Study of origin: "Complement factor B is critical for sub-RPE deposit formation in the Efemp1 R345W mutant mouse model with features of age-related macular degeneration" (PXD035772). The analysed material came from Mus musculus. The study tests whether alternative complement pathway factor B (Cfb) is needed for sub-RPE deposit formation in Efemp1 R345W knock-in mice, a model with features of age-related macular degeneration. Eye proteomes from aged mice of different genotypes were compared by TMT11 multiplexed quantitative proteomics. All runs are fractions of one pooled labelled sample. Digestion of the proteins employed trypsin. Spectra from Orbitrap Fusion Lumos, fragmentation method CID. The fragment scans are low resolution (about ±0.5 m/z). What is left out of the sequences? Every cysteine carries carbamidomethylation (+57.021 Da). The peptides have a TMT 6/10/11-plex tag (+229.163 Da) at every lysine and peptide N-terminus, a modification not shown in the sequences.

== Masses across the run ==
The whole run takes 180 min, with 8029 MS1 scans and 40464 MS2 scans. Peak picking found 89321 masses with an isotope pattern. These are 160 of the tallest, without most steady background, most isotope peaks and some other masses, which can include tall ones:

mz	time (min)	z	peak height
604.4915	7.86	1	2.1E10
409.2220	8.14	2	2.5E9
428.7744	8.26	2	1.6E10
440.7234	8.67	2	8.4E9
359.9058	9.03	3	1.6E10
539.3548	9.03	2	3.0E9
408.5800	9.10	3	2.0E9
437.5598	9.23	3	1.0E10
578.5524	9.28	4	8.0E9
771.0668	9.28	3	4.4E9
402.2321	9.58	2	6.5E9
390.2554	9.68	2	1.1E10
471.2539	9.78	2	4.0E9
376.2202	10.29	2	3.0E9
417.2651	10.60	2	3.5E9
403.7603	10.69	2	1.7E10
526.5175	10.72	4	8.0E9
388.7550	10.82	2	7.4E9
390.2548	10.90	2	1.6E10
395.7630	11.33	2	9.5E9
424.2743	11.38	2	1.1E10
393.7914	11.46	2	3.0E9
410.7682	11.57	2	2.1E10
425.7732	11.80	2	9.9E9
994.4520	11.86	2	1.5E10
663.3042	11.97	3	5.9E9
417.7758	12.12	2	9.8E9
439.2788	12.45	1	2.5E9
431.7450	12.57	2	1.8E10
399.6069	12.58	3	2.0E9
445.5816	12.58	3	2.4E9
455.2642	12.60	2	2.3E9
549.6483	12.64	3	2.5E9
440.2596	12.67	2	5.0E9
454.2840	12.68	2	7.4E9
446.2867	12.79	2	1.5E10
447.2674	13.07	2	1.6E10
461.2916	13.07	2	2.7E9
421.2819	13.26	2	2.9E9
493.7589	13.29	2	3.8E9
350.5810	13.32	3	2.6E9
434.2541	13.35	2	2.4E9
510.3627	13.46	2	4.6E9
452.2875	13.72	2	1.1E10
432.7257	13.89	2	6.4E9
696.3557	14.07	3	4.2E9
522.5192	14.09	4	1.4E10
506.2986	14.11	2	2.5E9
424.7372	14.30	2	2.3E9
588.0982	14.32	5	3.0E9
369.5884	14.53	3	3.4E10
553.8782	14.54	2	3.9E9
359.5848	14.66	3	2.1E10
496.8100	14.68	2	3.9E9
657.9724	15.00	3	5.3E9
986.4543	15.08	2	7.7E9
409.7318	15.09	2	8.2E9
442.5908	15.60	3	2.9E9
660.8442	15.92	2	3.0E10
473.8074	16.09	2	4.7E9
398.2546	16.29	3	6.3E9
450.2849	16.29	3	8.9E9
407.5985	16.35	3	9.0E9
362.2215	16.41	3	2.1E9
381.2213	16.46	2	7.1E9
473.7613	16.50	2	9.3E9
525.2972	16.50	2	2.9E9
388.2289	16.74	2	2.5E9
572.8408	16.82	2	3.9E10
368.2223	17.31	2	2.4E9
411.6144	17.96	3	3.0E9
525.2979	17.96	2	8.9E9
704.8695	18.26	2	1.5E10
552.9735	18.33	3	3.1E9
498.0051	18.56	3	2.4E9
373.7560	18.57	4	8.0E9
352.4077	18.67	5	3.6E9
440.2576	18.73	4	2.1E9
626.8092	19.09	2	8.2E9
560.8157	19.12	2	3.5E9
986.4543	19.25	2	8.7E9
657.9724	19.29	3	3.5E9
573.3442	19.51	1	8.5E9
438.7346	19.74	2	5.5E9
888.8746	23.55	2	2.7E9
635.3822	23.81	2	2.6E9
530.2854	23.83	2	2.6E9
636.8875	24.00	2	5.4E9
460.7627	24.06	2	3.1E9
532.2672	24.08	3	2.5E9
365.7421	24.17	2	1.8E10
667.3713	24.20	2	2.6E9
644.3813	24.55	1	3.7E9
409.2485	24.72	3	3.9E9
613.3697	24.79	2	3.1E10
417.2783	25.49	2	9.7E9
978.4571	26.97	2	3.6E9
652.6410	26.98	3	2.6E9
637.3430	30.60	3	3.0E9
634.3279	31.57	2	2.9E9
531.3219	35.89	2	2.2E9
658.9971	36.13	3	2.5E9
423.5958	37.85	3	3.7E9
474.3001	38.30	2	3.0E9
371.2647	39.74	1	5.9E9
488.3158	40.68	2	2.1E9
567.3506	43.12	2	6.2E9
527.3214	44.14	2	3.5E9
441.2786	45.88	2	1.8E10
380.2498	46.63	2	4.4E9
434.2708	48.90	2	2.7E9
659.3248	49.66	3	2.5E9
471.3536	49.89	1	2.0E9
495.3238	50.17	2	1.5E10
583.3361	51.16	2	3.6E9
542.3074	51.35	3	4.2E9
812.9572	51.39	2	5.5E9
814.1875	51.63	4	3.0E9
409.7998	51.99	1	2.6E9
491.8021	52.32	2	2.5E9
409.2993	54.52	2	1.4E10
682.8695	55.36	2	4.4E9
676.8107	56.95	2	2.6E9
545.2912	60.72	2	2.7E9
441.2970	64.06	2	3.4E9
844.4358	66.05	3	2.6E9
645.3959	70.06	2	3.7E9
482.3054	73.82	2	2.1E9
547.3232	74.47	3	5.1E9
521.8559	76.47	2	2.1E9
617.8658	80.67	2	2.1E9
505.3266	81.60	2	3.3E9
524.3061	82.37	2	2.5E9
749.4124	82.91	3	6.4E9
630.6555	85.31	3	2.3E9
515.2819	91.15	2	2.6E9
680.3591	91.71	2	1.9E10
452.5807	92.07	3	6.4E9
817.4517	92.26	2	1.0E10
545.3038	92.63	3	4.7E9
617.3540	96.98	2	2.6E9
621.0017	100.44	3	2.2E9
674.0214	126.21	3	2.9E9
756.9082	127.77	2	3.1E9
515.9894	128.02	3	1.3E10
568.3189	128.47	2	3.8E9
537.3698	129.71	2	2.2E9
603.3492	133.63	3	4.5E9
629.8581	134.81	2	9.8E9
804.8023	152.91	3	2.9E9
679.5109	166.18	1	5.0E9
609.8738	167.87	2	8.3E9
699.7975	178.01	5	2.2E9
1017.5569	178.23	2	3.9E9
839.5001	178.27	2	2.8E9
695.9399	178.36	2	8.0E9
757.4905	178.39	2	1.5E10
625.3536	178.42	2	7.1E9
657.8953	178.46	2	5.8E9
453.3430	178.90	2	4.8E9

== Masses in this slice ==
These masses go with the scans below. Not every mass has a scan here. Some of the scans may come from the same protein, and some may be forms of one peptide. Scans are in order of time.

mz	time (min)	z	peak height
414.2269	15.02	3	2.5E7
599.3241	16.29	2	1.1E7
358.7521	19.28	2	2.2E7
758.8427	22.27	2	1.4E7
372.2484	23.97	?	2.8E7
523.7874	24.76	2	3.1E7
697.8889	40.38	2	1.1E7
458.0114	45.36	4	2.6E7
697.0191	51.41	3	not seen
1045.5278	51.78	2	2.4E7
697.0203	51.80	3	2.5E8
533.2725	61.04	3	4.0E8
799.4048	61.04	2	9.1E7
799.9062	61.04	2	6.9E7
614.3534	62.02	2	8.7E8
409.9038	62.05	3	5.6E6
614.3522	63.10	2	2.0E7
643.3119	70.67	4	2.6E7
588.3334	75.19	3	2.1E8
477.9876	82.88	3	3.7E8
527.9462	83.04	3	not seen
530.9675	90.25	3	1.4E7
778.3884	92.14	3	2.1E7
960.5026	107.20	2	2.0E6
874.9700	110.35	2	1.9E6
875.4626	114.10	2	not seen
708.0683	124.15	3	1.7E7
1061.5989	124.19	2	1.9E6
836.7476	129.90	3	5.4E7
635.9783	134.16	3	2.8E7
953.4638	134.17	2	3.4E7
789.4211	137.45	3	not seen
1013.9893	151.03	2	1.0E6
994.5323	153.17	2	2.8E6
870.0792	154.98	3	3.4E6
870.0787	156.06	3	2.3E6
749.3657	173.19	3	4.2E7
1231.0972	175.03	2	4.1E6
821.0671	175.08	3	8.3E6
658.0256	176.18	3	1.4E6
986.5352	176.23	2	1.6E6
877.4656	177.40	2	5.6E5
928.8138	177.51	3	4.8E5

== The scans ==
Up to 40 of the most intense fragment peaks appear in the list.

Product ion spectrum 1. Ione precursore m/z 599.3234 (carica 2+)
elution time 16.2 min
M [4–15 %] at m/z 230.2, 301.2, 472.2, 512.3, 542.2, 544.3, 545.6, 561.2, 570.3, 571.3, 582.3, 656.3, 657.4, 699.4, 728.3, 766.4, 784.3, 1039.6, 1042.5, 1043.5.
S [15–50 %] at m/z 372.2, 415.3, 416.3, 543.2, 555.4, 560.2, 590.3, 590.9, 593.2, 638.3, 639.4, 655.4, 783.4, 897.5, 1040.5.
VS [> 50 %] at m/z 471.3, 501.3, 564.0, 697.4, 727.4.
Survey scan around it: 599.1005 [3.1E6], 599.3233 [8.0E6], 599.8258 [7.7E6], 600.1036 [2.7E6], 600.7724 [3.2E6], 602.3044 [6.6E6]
Proposed peptides:
1. AAEPEPQAR | 0.90
Fragment annotation: y4 at 471.3; y6 at 697.4; y8 at 897.5; b1 at 301.2; b2 at 372.2; b3 at 501.3; b5 at 727.4; y5-H2O at 582.3; a4 at 570.3; a5 at 699.4; precursor-H2O^2 at 590.3; y4 13C at 472.2; b5 13C at 728.3

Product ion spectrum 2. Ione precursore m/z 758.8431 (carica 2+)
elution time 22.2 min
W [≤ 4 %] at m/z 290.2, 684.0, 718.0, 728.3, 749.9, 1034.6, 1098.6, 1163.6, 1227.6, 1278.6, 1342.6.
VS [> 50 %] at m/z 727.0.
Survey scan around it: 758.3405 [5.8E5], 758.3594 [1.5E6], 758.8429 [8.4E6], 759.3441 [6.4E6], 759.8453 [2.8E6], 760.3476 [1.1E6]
Proposed peptides:
1. EM[Oxidation]TYQAEEDR | 0.90
Fragment annotation: y2 at 290.2; b7 at 1098.6; b8 at 1227.6; b9 at 1342.6

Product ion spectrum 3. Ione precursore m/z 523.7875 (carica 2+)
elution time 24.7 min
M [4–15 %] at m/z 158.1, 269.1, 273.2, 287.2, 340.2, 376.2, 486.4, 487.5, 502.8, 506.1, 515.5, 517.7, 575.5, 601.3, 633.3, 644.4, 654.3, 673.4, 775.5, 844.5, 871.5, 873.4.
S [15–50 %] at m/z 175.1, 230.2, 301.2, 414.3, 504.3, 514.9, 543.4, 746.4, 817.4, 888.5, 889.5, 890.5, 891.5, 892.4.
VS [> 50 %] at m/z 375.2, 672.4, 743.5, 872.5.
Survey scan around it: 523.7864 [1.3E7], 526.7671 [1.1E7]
Proposed peptides:
1. AIEEAER | 0.50
2. ALEEAER | 0.50
The I/L forms fit the peaks equally well.
Fragment annotation (best match): y1 at 175.1; y3 at 375.2; y4 at 504.3; y5 at 633.3; y6 at 746.4; b1 at 301.2; b2 at 414.3; b3 at 543.4; b4 at 672.4; b5 at 743.5; b6 at 872.5; y1-NH3 at 158.1; y2-NH3 at 287.2; b4-H2O at 654.3; a1 at 273.2; a4 at 644.4; a6 at 844.5; precursor-H2O^2 at 514.9; y3 13C at 376.2; b4 13C at 673.4; b6 13C at 873.4

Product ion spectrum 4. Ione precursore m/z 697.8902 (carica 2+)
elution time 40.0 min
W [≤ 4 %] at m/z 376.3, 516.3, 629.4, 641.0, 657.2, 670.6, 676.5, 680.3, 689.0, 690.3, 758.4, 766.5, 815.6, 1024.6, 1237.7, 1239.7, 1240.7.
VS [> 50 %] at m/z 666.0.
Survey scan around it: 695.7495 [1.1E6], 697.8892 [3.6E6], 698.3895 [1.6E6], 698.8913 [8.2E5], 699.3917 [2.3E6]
Proposed peptides:
1. SAQIEM[Oxidation]NK | 0.80
Fragment annotation: y1 at 376.3; b3 at 516.3; b4 at 629.4; b5 at 758.4; precursor-H2O^2 at 689.0

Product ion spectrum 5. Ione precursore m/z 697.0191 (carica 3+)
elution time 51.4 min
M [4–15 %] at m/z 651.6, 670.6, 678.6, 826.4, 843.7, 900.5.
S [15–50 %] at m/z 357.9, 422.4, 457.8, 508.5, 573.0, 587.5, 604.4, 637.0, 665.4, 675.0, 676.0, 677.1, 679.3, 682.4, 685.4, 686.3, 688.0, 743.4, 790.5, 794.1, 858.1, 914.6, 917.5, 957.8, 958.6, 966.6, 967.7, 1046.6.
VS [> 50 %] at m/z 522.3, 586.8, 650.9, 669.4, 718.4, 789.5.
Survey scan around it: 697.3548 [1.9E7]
Proposed peptides:
1. RQAEEAEEQANTQLSR | 0.99
Fragment annotation: y5 at 604.4; y6 at 718.4; y7 at 789.5; y8 at 917.5; y9 at 1046.6; b4^2 at 357.9; b5^2 at 422.4; b6^2 at 457.8; b7^2 at 522.3; b8^2 at 586.8; b9^2 at 650.9; b11^2 at 743.4; b12^2 at 794.1; b13^2 at 858.1; y8-NH3 at 900.5; b5-NH3 at 826.4; b14^2 or b6 at 914.6; y7 13C at 790.5

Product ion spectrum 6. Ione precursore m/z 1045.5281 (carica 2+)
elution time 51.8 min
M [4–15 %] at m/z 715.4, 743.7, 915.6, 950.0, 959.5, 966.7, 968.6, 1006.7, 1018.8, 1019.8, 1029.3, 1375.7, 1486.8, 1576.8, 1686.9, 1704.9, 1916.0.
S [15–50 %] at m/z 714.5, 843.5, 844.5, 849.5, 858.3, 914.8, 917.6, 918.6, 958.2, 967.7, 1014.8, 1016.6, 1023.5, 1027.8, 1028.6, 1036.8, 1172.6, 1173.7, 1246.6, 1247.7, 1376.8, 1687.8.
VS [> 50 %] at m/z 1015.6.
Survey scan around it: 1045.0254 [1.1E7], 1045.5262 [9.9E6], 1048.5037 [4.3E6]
Proposed peptides:
1. RQAEEAEEQANTQLSR as its M+1 isotope | 0.80
2. RQ[Deamidated]AEEAEEQANTQLSR | 0.05
Either deamidation, or the instrument picked a heavier isotope.
Fragment annotation (best match): y8 at 917.6; y11 at 1246.6; y12 at 1375.7; b4 at 714.5; b5 at 843.5; b8 at 1172.6; b15^2 at 958.2; y9-H2O at 1028.6; y13-H2O at 1486.8; a7 at 1015.6; y15-NH3 or a13 at 1686.9; b4 13C at 715.4

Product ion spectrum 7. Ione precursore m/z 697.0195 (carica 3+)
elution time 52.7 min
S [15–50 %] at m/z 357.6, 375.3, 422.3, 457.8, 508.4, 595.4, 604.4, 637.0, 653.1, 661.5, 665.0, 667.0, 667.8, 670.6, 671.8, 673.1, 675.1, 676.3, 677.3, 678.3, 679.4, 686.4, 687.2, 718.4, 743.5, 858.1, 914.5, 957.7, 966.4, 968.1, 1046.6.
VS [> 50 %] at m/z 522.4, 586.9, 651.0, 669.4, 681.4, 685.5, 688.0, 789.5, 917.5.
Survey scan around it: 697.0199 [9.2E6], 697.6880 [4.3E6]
Same precursor as scan 5. Shared peaks include that scan's b9^2, b11^2, b13^2, y5, y6, y7, y8 and y9.
Proposed peptides:
1. RQAEEAEEQANTQLSR | 0.99
Fragment annotation: y3 at 375.3; y5 at 604.4; y6 at 718.4; y7 at 789.5; y8 at 917.5; y9 at 1046.6; b5^2 at 422.3; b6^2 at 457.8; b7^2 at 522.4; b8^2 at 586.9; b9^2 at 651.0; b11^2 at 743.5; b13^2 at 858.1; b6 or b14^2 at 914.5

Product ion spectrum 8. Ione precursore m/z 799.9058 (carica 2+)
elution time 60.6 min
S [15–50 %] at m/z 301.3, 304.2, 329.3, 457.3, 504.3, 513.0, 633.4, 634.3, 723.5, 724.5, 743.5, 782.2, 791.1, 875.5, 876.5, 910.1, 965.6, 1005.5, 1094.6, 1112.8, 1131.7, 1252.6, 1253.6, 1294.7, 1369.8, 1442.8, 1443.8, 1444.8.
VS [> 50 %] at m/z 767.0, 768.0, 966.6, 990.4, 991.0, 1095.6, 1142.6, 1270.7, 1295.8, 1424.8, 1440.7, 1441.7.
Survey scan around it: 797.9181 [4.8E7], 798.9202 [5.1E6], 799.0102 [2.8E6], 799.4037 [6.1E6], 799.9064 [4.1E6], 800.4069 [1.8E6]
Proposed peptides:
1. VQHELEEAEER as its M+1 isotope | 0.99
Fragment annotation: y2 at 304.2; y4 at 504.3; y5 at 633.4; y7 at 875.5; b1 at 329.3; b2 at 457.3; b4 at 723.5; b6 at 965.6; b7 at 1094.6; b9 at 1294.7; y10-NH3 at 1252.6; a1 at 301.3

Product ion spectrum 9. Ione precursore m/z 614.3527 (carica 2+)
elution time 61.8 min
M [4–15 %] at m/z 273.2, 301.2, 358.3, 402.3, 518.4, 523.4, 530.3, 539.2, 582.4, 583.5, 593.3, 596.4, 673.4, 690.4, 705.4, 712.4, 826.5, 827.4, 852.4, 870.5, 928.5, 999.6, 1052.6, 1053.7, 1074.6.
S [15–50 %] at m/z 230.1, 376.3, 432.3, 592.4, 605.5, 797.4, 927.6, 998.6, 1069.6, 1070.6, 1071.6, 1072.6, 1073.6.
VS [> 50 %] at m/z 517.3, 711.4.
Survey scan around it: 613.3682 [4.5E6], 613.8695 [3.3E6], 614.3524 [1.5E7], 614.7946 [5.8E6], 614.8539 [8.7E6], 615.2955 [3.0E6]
Proposed peptides:
1. ATDTSFK | 0.95
Fragment annotation: y1 at 376.3; y2 at 523.4; y4 at 711.4; y5 at 826.5; y6 at 927.6; b1 at 301.2; b2 at 402.3; b3 at 517.3; b5 at 705.4; b6 at 852.4; y1-H2O at 358.3; y3-H2O at 592.4; a1 at 273.2; precursor-H2O^2 at 605.5; b3 13C at 518.4; y3-H2O 13C at 593.3; y4 13C at 712.4; y5 13C at 827.4; y6 13C at 928.5

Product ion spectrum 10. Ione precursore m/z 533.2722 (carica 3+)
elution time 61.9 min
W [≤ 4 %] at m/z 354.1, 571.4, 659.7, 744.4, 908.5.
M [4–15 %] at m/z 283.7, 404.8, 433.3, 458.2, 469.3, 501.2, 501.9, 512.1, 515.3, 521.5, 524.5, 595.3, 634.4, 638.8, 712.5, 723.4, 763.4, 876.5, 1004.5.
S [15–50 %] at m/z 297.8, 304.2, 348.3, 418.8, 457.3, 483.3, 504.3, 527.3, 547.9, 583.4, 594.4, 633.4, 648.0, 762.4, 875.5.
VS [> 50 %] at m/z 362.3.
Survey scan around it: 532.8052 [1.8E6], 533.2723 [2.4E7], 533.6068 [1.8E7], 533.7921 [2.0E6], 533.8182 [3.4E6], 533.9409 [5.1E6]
Proposed peptides:
1. VQHELEEAEER | 0.99
Fragment annotation: y2 at 304.2; y3 at 433.3; y4 at 504.3; y5 at 633.4; y6 at 762.4; y7 at 875.5; y8 at 1004.5; y9^2 at 571.4; b2 at 457.3; b3 at 594.4; b3^2 at 297.8; b4 at 723.4; b4^2 at 362.3; b5^2 at 418.8; b6^2 at 483.3; b7^2 at 547.9; b8^2 at 583.4; b9^2 at 648.0; b10^2 at 712.5; y6-H2O at 744.4; b9-H2O^2 at 638.8; precursor-H2O^3 at 527.3; b2 13C at 458.2; b3 13C at 595.3; y5 13C at 634.4; y6 13C at 763.4; y7 13C at 876.5

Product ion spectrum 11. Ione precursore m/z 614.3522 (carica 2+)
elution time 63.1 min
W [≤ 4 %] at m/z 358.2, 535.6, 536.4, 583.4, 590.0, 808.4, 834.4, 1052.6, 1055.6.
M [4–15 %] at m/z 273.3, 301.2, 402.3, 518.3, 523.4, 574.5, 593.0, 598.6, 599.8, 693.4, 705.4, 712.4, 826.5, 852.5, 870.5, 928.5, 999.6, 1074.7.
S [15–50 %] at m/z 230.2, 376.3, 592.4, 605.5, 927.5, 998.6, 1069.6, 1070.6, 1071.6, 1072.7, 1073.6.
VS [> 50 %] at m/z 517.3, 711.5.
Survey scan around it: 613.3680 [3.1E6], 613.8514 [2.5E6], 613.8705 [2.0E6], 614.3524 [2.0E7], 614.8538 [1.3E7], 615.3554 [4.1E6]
The same precursor as scan 9. Shared peaks include that scan's b3, b5, b6, y1, y2, y4, y5 and y6.
Proposed peptides:
1. ATDTSFK | 0.98
Fragment annotation: y1 at 376.3; y2 at 523.4; y4 at 711.5; y5 at 826.5; y6 at 927.5; b1 at 301.2; b2 at 402.3; b3 at 517.3; b5 at 705.4; b6 at 852.5; y1-H2O at 358.2; y3-H2O at 592.4; y4-H2O at 693.4; y5-H2O at 808.4; b6-H2O at 834.4; a1 at 273.3; precursor-H2O^2 at 605.5; b3 13C at 518.3; y4 13C at 712.4; y6 13C at 928.5

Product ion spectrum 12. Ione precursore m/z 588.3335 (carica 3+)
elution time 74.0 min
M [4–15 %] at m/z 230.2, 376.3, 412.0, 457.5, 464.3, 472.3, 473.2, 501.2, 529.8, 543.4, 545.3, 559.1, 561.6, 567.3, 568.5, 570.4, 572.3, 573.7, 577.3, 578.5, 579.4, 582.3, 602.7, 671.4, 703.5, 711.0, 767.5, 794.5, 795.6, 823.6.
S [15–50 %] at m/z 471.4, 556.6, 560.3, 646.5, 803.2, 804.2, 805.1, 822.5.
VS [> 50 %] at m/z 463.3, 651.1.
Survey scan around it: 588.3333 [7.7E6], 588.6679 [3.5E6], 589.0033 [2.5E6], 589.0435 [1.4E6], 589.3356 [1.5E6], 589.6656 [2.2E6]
Proposed peptides:
1. IEAQNRPFDSK | 0.99
Fragment annotation: y1 at 376.3; y2 at 463.3; y3 at 578.5; y5 at 822.5; y5^2 at 412.0; y9^2 at 646.5; y10^2 at 711.0; b3 at 543.4; b4 at 671.4; b6^2 at 471.4; b9^2 at 651.1; y3-H2O at 560.3; b5-H2O at 767.5; y2 13C at 464.3; y5 13C at 823.6

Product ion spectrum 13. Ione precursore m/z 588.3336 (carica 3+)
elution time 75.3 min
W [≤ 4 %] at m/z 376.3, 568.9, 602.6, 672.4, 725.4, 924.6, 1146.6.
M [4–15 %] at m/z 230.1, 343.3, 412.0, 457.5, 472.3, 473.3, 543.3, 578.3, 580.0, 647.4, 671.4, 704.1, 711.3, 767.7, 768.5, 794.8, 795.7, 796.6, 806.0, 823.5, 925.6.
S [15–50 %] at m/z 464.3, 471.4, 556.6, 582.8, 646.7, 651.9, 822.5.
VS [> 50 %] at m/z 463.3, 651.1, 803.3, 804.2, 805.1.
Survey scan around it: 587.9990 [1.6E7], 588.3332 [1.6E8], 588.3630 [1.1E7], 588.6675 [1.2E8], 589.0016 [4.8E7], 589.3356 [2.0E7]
The same precursor as scan 12. Shared peaks include scan 12's b9^2, y1, y2, y3, y5, y5^2, y9^2 and y10^2.
Proposed peptides:
1. IEAQNRPFDSK | 0.99
Fragment annotation: y1 at 376.3; y2 at 463.3; y3 at 578.3; y4 at 725.4; y5 at 822.5; y5^2 at 412.0; y9^2 at 646.7; y10^2 at 711.3; b1 at 343.3; b3 at 543.3; b4 at 671.4; b6^2 at 471.4; b9^2 at 651.1; b6-NH3 at 924.6; precursor-H2O^3 at 582.8; y2 13C at 464.3; b4 13C at 672.4; y5 13C at 823.5

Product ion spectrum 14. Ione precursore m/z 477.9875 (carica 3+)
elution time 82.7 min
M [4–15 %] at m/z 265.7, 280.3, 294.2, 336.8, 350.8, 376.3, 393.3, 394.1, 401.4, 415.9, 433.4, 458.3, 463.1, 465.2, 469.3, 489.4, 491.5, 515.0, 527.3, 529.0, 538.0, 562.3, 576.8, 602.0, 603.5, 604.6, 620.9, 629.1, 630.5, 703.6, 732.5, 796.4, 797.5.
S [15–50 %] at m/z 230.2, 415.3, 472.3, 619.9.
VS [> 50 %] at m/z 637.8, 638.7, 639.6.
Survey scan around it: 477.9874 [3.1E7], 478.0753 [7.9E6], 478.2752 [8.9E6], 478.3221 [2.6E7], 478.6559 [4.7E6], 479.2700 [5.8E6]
Proposed peptides:
1. SATLPKK | 0.25
2. LKVAEGK | 0.20
Different peptides fit this precursor.
Fragment annotation (best match): y1 at 376.3; y3^2 at 415.9; b3 at 489.4; b6^2 at 529.0

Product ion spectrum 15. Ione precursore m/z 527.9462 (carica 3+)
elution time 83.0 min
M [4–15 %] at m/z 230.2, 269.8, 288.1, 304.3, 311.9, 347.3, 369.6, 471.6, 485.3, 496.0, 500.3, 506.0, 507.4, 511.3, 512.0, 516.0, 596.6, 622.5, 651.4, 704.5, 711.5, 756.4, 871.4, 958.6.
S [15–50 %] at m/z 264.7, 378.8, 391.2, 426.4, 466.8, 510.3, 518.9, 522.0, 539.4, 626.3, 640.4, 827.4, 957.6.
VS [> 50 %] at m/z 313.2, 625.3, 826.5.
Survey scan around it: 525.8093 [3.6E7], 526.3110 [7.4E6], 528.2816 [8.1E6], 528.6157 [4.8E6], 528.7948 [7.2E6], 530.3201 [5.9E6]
Proposed peptides:
1. PVLTADMPHSER | 0.99
Fragment annotation: y2 at 304.3; y3 at 391.2; y4^2 at 264.7; y5 at 625.3; y5^2 at 313.2; y6 at 756.4; y6^2 at 378.8; y7 at 871.4; b2 at 426.4; b3 at 539.4; b4 at 640.4; b5 at 711.5; b6 at 826.5; b7 at 957.6; b9^2 at 596.6; b11^2 at 704.5; y4-H2O at 510.3; b4-H2O at 622.5; b8-H2O^2 at 518.9; y5 13C at 626.3; b6 13C at 827.4; b7 13C at 958.6

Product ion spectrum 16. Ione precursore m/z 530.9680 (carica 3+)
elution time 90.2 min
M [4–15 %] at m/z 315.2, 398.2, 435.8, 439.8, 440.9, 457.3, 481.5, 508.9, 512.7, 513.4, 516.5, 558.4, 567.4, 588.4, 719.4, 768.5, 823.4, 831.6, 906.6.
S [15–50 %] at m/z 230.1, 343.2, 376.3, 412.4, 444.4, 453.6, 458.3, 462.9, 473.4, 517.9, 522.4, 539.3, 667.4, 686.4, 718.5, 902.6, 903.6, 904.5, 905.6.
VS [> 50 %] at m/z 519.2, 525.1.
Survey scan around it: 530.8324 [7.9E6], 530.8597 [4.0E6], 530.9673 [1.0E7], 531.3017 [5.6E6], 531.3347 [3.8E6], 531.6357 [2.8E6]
Proposed peptides:
1. IDIDHTQYK | 0.99
Fragment annotation: y1 at 376.3; y2 at 539.3; y3 at 667.4; y4 at 768.5; y5 at 905.6; y7^2 at 567.4; b1 at 343.2; b2 at 458.3; b4 at 686.4; b5 at 823.4; b5^2 at 412.4; b6^2 at 462.9; y5-H2O^2 at 444.4; y7-H2O^2 at 558.4; b7-H2O^2 at 517.9; a1 at 315.2; y5^2 or b6-H2O^2 at 453.6; precursor-H2O^3 at 525.1

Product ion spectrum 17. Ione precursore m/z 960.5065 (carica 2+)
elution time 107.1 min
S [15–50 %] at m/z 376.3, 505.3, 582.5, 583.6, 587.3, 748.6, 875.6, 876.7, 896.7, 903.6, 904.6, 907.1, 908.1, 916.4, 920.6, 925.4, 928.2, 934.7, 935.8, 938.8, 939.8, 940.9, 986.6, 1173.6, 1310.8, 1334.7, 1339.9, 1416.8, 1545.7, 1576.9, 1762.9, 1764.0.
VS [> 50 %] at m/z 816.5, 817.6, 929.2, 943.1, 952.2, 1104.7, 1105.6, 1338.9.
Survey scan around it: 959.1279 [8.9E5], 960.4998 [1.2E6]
Proposed peptides:
1. DLENDTQQLEEK | 0.90
Fragment annotation: y1 at 376.3; y2 at 505.3; y5 at 875.6; y7 at 1104.7; b3 at 587.3; b5 at 816.5; b8 at 1173.6

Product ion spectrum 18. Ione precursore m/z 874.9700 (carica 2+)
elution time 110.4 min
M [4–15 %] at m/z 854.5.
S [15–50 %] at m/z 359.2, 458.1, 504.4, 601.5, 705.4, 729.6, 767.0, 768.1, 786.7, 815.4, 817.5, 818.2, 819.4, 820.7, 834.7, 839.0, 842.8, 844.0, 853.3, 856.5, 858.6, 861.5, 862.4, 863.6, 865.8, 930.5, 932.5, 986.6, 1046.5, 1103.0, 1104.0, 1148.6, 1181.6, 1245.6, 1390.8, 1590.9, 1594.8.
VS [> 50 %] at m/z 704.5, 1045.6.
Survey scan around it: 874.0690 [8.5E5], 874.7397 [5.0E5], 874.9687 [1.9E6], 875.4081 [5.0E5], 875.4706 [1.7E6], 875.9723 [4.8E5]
Proposed peptides:
1. ELESELDAEQK | 0.99
Fragment annotation: y2 at 504.4; y4 at 704.5; y5 at 819.4; y6 at 932.5; y8 at 1148.6; y10 at 1390.8; b1 at 359.2; b3 at 601.5; b5 at 817.5; b6 at 930.5; b7 at 1045.6; b9 at 1245.6; precursor-H2O^2 at 865.8; y4 13C at 705.4; b7 13C at 1046.5

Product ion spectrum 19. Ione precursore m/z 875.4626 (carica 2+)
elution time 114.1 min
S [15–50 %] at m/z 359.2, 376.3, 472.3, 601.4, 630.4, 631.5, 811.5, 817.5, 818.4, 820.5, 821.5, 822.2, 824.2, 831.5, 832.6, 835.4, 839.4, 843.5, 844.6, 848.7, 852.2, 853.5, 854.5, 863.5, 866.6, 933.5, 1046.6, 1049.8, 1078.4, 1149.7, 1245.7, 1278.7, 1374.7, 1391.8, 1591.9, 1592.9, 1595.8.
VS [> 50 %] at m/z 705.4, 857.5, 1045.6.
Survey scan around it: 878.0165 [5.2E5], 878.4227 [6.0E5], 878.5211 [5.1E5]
Compared with scan 18, this peptide measures about 0.99 Da heavier. Shared peaks include scan 18's b1, b3, b5, b7 and b9.
Proposed peptides:
1. ELESELDAEQ[Deamidated]K | 0.99
Fragment annotation: y1 at 376.3; y4 at 705.4; y5 at 820.5; y6 at 933.5; y8 at 1149.7; y9 at 1278.7; y10 at 1391.8; b1 at 359.2; b2 at 472.3; b3 at 601.4; b5 at 817.5; b7 at 1045.6; b9 at 1245.7; b10 at 1374.7; precursor-H2O^2 at 866.6; b5 13C at 818.4; y5 13C at 821.5; b7 13C at 1046.6

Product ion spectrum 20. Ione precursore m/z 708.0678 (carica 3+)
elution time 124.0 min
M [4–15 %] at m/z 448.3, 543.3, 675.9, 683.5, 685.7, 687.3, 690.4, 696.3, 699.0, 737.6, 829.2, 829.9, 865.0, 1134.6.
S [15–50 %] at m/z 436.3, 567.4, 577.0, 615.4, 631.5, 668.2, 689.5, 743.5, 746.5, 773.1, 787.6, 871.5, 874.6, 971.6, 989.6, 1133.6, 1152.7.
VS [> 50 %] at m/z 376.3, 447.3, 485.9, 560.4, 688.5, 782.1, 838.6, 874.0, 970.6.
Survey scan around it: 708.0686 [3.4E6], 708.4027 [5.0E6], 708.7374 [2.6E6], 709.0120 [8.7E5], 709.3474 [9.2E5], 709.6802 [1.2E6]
Proposed peptides:
1. GQTVQQVYN[Deamidated]SVGALAK | 0.98
Fragment annotation: y1 at 376.3; y2 at 447.3; y3 at 560.4; y4 at 631.5; y5 at 688.5; y6 at 787.6; y7 at 874.6; y8 at 989.6; y9 at 1152.7; y9^2 at 577.0; b4 at 615.4; b5 at 743.5; b6 at 871.5; b6^2 at 436.3; b7 at 970.6; b8 at 1133.6; b8^2 at 567.4; b10^2 at 668.2; b12^2 at 746.5; b13^2 at 782.1; b14^2 at 838.6; b15^2 at 874.0; y3-NH3 at 543.3; b12-H2O^2 at 737.6; b13-H2O^2 at 773.1; b15-H2O^2 at 865.0; y2 13C at 448.3; y5 13C at 689.5; b7 13C at 971.6; b8 13C at 1134.6

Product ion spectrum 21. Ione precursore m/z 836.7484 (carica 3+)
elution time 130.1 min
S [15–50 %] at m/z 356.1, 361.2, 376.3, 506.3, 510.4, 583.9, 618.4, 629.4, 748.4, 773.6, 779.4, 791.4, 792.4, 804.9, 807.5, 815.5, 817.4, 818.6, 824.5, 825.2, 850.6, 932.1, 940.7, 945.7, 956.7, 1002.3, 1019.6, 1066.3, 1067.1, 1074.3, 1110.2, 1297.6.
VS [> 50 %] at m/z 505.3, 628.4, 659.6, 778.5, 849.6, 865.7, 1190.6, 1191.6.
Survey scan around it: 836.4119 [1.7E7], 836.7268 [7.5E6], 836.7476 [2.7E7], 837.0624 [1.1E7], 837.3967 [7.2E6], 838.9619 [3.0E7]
Proposed peptides:
1. GESSASSPEEPEEIACLEK as its M+1 isotope | 0.90
Fragment annotation: y1 at 376.3; y2 at 505.3; y3 at 618.4; y4 at 778.5; y5 at 849.6; y9^2 at 659.6; b6 at 748.4; b10 at 1190.6; b13^2 at 773.6; b15^2 at 865.7; b16^2 at 945.7; b17^2 at 1002.3; b18^2 at 1066.3; b7-H2O at 817.4; a7 at 807.5; y2 13C at 506.3; y4 13C at 779.4; b7-H2O 13C at 818.6; b10 13C at 1191.6

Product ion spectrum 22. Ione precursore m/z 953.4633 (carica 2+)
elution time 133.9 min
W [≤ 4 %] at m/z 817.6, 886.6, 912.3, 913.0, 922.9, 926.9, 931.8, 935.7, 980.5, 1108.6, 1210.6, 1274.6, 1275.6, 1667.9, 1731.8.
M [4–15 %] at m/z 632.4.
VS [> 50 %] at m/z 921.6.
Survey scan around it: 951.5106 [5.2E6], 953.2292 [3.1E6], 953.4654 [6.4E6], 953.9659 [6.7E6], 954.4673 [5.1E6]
Proposed peptides:
1. SISDNAYQFM[Oxidation]LTDR | 0.90
Fragment annotation: y10 at 1274.6; b4 at 632.4; b7 at 980.5; b8 at 1108.6; b13 at 1731.8; y10 13C at 1275.6

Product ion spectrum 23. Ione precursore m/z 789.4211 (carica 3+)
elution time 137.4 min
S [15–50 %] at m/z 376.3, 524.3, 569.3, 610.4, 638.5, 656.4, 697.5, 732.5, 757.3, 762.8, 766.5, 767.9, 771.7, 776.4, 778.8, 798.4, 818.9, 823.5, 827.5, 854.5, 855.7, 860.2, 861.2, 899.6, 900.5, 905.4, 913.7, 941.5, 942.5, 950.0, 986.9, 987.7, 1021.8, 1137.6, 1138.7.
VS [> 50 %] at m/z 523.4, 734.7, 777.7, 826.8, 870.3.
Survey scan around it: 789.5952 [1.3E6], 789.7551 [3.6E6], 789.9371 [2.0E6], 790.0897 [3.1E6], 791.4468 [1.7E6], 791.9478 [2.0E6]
Proposed peptides:
1. PLESPTSPVSNETTSSFK | 0.99
Fragment annotation: y1 at 376.3; y2 at 523.4; y3 at 610.4; y4 at 697.5; y5 at 798.4; y12^2 at 757.3; b3 at 569.3; b4 at 656.4; b6 at 854.5; b7 at 941.5; b9 at 1137.6; b12^2 at 734.7; b16-H2O^2 at 913.7; y6 or y15^2 at 899.6; y2 13C at 524.3; b7 13C at 942.5; b9 13C at 1138.7

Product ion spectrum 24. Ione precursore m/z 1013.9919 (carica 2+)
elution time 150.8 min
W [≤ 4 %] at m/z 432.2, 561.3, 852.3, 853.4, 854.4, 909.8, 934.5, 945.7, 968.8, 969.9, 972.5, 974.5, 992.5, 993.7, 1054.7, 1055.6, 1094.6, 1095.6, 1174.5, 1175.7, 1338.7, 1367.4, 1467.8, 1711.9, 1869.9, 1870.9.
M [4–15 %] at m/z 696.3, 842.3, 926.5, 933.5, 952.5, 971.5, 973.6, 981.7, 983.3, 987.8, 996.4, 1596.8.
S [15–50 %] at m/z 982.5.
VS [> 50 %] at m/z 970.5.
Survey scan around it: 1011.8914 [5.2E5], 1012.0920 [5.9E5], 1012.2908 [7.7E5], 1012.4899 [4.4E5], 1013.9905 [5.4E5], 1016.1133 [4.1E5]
Proposed peptides:
1. SDEYEQLSSEALEAAR | 0.70
Fragment annotation: y9 at 933.5; y11 at 1174.5; b2 at 432.2; b3 at 561.3; b5 at 853.4; b6 at 981.7; b7 at 1094.6; a4 at 696.3; y9 13C at 934.5

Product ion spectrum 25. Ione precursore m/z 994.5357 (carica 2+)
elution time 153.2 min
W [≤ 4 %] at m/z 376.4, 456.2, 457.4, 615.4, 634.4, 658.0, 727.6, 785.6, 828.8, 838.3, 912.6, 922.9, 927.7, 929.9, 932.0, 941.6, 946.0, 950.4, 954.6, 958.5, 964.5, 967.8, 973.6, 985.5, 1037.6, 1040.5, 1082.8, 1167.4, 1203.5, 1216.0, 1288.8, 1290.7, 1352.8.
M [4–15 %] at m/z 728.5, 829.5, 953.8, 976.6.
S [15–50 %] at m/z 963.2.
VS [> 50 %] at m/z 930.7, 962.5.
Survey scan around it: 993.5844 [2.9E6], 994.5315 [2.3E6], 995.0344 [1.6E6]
Proposed peptides:
1. AGYLM[Oxidation]GLNSAEM[Oxidation]LK | 0.90
Fragment annotation: b11 at 1352.8

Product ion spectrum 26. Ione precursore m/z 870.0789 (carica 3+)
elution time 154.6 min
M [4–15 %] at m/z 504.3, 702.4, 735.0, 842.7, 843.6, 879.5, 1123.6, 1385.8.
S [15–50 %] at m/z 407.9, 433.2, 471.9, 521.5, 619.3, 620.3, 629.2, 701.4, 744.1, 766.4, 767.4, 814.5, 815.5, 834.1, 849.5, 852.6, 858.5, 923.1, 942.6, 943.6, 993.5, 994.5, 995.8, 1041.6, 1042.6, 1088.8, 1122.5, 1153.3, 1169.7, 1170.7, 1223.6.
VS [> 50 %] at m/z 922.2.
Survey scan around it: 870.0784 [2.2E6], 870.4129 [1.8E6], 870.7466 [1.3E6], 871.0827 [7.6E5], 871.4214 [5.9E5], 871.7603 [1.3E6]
Proposed peptides:
1. N[Deamidated]DLQLQVQSETENLM[Oxidation]DAEER | 0.85
2. NDLQ[Deamidated]LQVQSETENLM[Oxidation]DAEER | 0.10
The site of the modification is ambiguous.
Fragment annotation (best match): y3 at 433.2; y4 at 504.3; y5 at 619.3; y6 at 766.4; y7 at 879.5; y8 at 993.5; y9 at 1122.5; y10 at 1223.6; y14^2 at 834.1; b4 at 701.4; b5 at 814.5; b5^2 at 407.9; b6 at 942.6; b6^2 at 471.9; b7 at 1041.6; b7^2 at 521.5; b8 at 1169.7; b10 at 1385.8; b11^2 at 744.1; b14^2 at 922.2; b15^2 at 995.8; b17^2 at 1088.8; b18^2 at 1153.3; b11-H2O^2 at 735.0; y5 13C at 620.3; b4 13C at 702.4; y6 13C at 767.4; b6 13C at 943.6; y8 13C at 994.5; b7 13C at 1042.6; y9 13C at 1123.6; b8 13C at 1170.7

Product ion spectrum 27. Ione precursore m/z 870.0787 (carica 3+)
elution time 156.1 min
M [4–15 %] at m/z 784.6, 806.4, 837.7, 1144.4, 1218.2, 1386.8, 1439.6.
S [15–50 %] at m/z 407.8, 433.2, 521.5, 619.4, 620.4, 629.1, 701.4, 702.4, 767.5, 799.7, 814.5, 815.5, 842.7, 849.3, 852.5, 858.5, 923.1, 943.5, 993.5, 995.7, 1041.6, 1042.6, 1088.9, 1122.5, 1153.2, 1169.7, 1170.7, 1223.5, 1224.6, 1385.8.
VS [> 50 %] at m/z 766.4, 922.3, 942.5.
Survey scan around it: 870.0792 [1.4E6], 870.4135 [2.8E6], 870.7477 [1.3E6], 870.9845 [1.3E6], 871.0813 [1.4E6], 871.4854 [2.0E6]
Same precursor as scan 26, but 2 min later. Shared peaks include scan 26's b17^2, b18^2, y3, y5, y6, y8, y9 and y10.
Proposed peptides:
1. N[Deamidated]DLQLQVQSETENLM[Oxidation]DAEER | 0.80
2. NDLQ[Deamidated]LQVQSETENLM[Oxidation]DAEER | 0.15
The site of the modification is ambiguous.
Fragment annotation (best match): y3 at 433.2; y5 at 619.4; y6 at 766.4; y8 at 993.5; y9 at 1122.5; y10 at 1223.5; y12 at 1439.6; y13^2 at 784.6; b4 at 701.4; b5 at 814.5; b5^2 at 407.8; b6 at 942.5; b7 at 1041.6; b7^2 at 521.5; b8 at 1169.7; b9^2 at 629.1; b10 at 1385.8; b14^2 at 922.3; b15^2 at 995.7; b17^2 at 1088.9; b18^2 at 1153.2; b12-H2O^2 at 799.7; y5 13C at 620.4; b4 13C at 702.4; y6 13C at 767.5; b6 13C at 943.5; b7 13C at 1042.6; b8 13C at 1170.7; y10 13C at 1224.6; b10 13C at 1386.8

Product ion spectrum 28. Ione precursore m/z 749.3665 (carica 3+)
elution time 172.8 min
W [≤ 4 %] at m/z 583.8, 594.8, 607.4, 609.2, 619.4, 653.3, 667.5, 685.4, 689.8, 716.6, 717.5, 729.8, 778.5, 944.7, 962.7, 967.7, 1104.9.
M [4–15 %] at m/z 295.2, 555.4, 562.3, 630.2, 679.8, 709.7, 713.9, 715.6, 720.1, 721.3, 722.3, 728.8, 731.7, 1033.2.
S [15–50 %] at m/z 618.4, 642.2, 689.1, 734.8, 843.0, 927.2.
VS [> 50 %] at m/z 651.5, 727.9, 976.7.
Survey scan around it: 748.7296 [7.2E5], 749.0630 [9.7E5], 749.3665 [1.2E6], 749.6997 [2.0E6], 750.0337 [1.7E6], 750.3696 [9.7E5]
Proposed peptides:
1. IEDM[Oxidation]AMMTHLHEPAVLY | 0.65
2. IEDMAMM[Oxidation]THLHEPAVLY | 0.20
3. IEDMAM[Oxidation]MTHLHEPAVLY | 0.15
The site of the modification is ambiguous.
Fragment annotation (best match): y2 at 295.2; y5 at 562.3; b9^2 at 653.3; b11^2 at 778.5; b12^2 at 843.0; b14^2 at 927.2; b14^3 at 618.4; b15^2 at 976.7; b15^3 at 651.5; b16^2 at 1033.2; b16^3 at 689.1

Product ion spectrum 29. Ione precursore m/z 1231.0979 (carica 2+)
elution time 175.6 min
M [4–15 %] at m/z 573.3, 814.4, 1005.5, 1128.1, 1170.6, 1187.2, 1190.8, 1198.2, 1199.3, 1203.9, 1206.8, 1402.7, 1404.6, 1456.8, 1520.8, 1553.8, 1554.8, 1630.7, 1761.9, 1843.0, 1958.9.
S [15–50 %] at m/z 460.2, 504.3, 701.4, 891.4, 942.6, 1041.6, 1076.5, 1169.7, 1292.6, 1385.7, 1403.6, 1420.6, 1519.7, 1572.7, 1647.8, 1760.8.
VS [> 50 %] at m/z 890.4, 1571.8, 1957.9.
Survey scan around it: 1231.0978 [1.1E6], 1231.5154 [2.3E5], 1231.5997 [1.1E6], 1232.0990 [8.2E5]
Proposed peptides:
1. N[Deamidated]DLQLQVQSEADSLADAEER | 0.95
Fragment annotation: y4 at 504.3; y8 at 890.4; y9 at 1005.5; y10 at 1076.5; y12 at 1292.6; y13 at 1420.6; y14 at 1519.7; y15 at 1647.8; y16 at 1760.8; b2 at 460.2; b3 at 573.3; b4 at 701.4; b5 at 814.4; b6 at 942.6; b7 at 1041.6; b8 at 1169.7; b10 at 1385.7; b11 at 1456.8; b12 at 1571.8; b15 at 1843.0; b16 at 1957.9; y13-H2O at 1402.7; y13-NH3 at 1403.6; y15-NH3 at 1630.7; b12-H2O at 1553.8; b12-NH3 at 1554.8; y8 13C at 891.4; b8 13C at 1170.6; y13-NH3 13C at 1404.6; y14 13C at 1520.8; b12 13C at 1572.7; y16 13C at 1761.9; b16 13C at 1958.9

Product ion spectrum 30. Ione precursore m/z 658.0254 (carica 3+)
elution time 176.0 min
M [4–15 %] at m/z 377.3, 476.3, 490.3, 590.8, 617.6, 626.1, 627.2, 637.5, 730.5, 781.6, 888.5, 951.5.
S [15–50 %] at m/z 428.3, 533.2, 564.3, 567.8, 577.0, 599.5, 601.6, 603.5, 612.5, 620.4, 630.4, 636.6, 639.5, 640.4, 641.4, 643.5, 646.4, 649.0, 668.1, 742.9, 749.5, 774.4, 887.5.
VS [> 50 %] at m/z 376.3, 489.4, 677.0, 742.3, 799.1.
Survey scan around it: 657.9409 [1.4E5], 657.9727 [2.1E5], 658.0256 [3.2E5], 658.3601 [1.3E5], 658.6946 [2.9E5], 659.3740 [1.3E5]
Proposed peptides:
1. AGYLM[Oxidation]GLNSAEMLK | 0.99
Fragment annotation: y1 at 376.3; y2 at 489.4; y3 at 620.4; y4 at 749.5; b7 at 951.5; b7^2 at 476.3; b8^2 at 533.2; b9^2 at 577.0; b10^2 at 612.5; b11^2 at 677.0; b12^2 at 742.3; b13^2 at 799.1; b10-H2O^2 at 603.5; b11-H2O^2 at 668.1; y8^2 or b9-H2O^2 at 567.8; y1 13C at 377.3; y2 13C at 490.3

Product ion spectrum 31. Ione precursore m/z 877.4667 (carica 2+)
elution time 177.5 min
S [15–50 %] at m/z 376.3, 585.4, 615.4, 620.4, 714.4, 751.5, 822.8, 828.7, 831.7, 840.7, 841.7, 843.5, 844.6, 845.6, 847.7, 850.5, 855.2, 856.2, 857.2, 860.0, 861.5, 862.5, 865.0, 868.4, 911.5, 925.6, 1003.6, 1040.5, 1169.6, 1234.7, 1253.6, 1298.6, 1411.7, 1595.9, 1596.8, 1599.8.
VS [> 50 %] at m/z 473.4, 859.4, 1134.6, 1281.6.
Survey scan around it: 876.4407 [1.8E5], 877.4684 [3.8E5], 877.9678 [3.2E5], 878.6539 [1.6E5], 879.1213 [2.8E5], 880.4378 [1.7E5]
Proposed peptides:
1. ILEEECMFPK | 0.99
Fragment annotation: y1 at 376.3; y2 at 473.4; y3 at 620.4; y4 at 751.5; y5 at 911.5; y6 at 1040.5; y7 at 1169.6; y8 at 1298.6; y9 at 1411.7; b3 at 585.4; b4 at 714.4; b5 at 843.5; b6 at 1003.6; b7 at 1134.6; b8 at 1281.6; precursor-H2O^2 at 868.4; b5 13C at 844.6

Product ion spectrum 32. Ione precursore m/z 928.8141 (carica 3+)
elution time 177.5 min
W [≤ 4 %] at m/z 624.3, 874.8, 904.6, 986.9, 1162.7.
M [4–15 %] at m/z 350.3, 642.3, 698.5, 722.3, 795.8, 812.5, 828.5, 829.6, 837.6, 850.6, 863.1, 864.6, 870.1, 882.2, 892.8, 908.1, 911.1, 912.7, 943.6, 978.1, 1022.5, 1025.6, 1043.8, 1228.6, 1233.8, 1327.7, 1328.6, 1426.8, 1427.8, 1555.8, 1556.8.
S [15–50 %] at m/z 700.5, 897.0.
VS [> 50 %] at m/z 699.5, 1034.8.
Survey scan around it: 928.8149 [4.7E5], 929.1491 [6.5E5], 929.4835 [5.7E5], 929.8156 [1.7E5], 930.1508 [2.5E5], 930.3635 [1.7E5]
Proposed peptides:
1. GQGGAEVEGDVVVEGSGESLPPEK | 0.90
Fragment annotation: y4 at 699.5; y4^2 at 350.3; y5 at 812.5; b11 at 1228.6; b12 at 1327.7; b13 at 1426.8; b14 at 1555.8; b16^2 at 850.6; b18^2 at 943.6; b19^2 at 986.9; b20^2 at 1043.8; b17-H2O^2 at 870.1; b19-H2O^2 at 978.1; b20-H2O^2 at 1034.8; y4 13C at 700.5; b12 13C at 1328.6; b13 13C at 1427.8

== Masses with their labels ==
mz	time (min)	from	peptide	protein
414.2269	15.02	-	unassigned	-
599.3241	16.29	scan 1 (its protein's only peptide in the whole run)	AAEPEPQAR	Mgme1 (rests on one peptide)
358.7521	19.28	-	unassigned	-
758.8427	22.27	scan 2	EM[Oxidation]TYQAEEDR	a variant or close relative of Myh1
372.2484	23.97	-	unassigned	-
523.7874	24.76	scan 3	AIEEAER (I or L uncertain)	Ccdc7a (or a close relative)
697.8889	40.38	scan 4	SAQIEM[Oxidation]NK (uncertain)	Myh1 (or a close relative), if the peptide is right
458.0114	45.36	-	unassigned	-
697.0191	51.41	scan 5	RQAEEAEEQANTQLSR	a variant or close relative of Myh1
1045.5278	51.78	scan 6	RQAEEAEEQANTQLSR as its M+1 isotope (uncertain)	a variant or close relative of Myh1
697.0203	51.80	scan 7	RQAEEAEEQANTQLSR	a variant or close relative of Myh1
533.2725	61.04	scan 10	VQHELEEAEER	a variant or close relative of Myh1
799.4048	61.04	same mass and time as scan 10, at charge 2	VQHELEEAEER	a variant or close relative of Myh1
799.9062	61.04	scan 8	VQHELEEAEER as its M+1 isotope	a variant or close relative of Myh1
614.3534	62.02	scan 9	ATDTSFK	Myh1 (or a close relative)
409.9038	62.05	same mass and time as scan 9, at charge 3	ATDTSFK	Myh1 (or a close relative)
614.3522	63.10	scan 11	ATDTSFK	Myh1 (or a close relative)
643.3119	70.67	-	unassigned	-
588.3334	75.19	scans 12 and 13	IEAQNRPFDSK	a variant or close relative of Myh1
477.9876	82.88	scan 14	SATLPKK (only a guess)	Ccdc7a, if the peptide is right
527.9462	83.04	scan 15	PVLTADMPHSER	Akap12
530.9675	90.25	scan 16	IDIDHTQYK	Myh1 (or a close relative)
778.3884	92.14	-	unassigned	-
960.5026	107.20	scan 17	DLENDTQQLEEK	a variant or close relative of Myh1
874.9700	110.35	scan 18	ELESELDAEQK	a variant or close relative of Myh1
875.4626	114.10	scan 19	ELESELDAEQ[Deamidated]K	a variant or close relative of Myh1
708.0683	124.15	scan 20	GQTVQQVYN[Deamidated]SVGALAK	Myh1 (or a close relative)
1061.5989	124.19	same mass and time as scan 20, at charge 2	GQTVQQVYN[Deamidated]SVGALAK	Myh1 (or a close relative)
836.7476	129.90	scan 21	GESSASSPEEPEEIACLEK as its M+1 isotope	Akap12
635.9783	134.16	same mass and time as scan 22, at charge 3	SISDNAYQFM[Oxidation]LTDR	Myh1 (or a close relative)
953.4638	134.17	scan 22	SISDNAYQFM[Oxidation]LTDR	Myh1 (or a close relative)
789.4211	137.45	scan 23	PLESPTSPVSNETTSSFK	Akap12
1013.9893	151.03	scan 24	SDEYEQLSSEALEAAR (uncertain)	Rpl10l (or a close relative), if the peptide is right
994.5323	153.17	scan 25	AGYLM[Oxidation]GLNSAEM[Oxidation]LK	a variant or close relative of Myh1
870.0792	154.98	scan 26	N[Deamidated]DLQLQVQSETENLM[Oxidation]DAEER (site uncertain)	a variant or close relative of Myh1
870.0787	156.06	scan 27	N[Deamidated]DLQLQVQSETENLM[Oxidation]DAEER (site uncertain)	a variant or close relative of Myh1
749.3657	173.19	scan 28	IEDM[Oxidation]AMMTHLHEPAVLY (site uncertain)	Myh1 (or a close relative)
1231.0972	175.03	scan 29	N[Deamidated]DLQLQVQSEADSLADAEER	Myh1 (or a close relative)
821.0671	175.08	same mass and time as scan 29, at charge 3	N[Deamidated]DLQLQVQSEADSLADAEER	Myh1 (or a close relative)
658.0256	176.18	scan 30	AGYLM[Oxidation]GLNSAEMLK	a variant or close relative of Myh1
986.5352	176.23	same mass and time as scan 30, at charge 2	AGYLM[Oxidation]GLNSAEMLK	a variant or close relative of Myh1
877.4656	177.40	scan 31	ILEEECMFPK	Myh1 (or a close relative)
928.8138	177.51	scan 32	GQGGAEVEGDVVVEGSGESLPPEK	Akap12

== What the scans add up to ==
- Scans 2, 5, 6, 7, 8, 9, 10, 11, 12, 13, 16, 17, 18, 19, 20, 22, 25, 26, 27, 28, 29, 30 and 31: 15 peptides of Myosin-1 (Myh1, Q5SX40) or of its close relatives. Scan 4 may belong here too.
- Scans 15, 21, 23 and 32: 4 peptides of A-kinase anchor protein 12 (Akap12, Q9WTQ5). These scans cover residues 267-284, 407-430, 549-567 and 1334-1345 of its 1684 residues.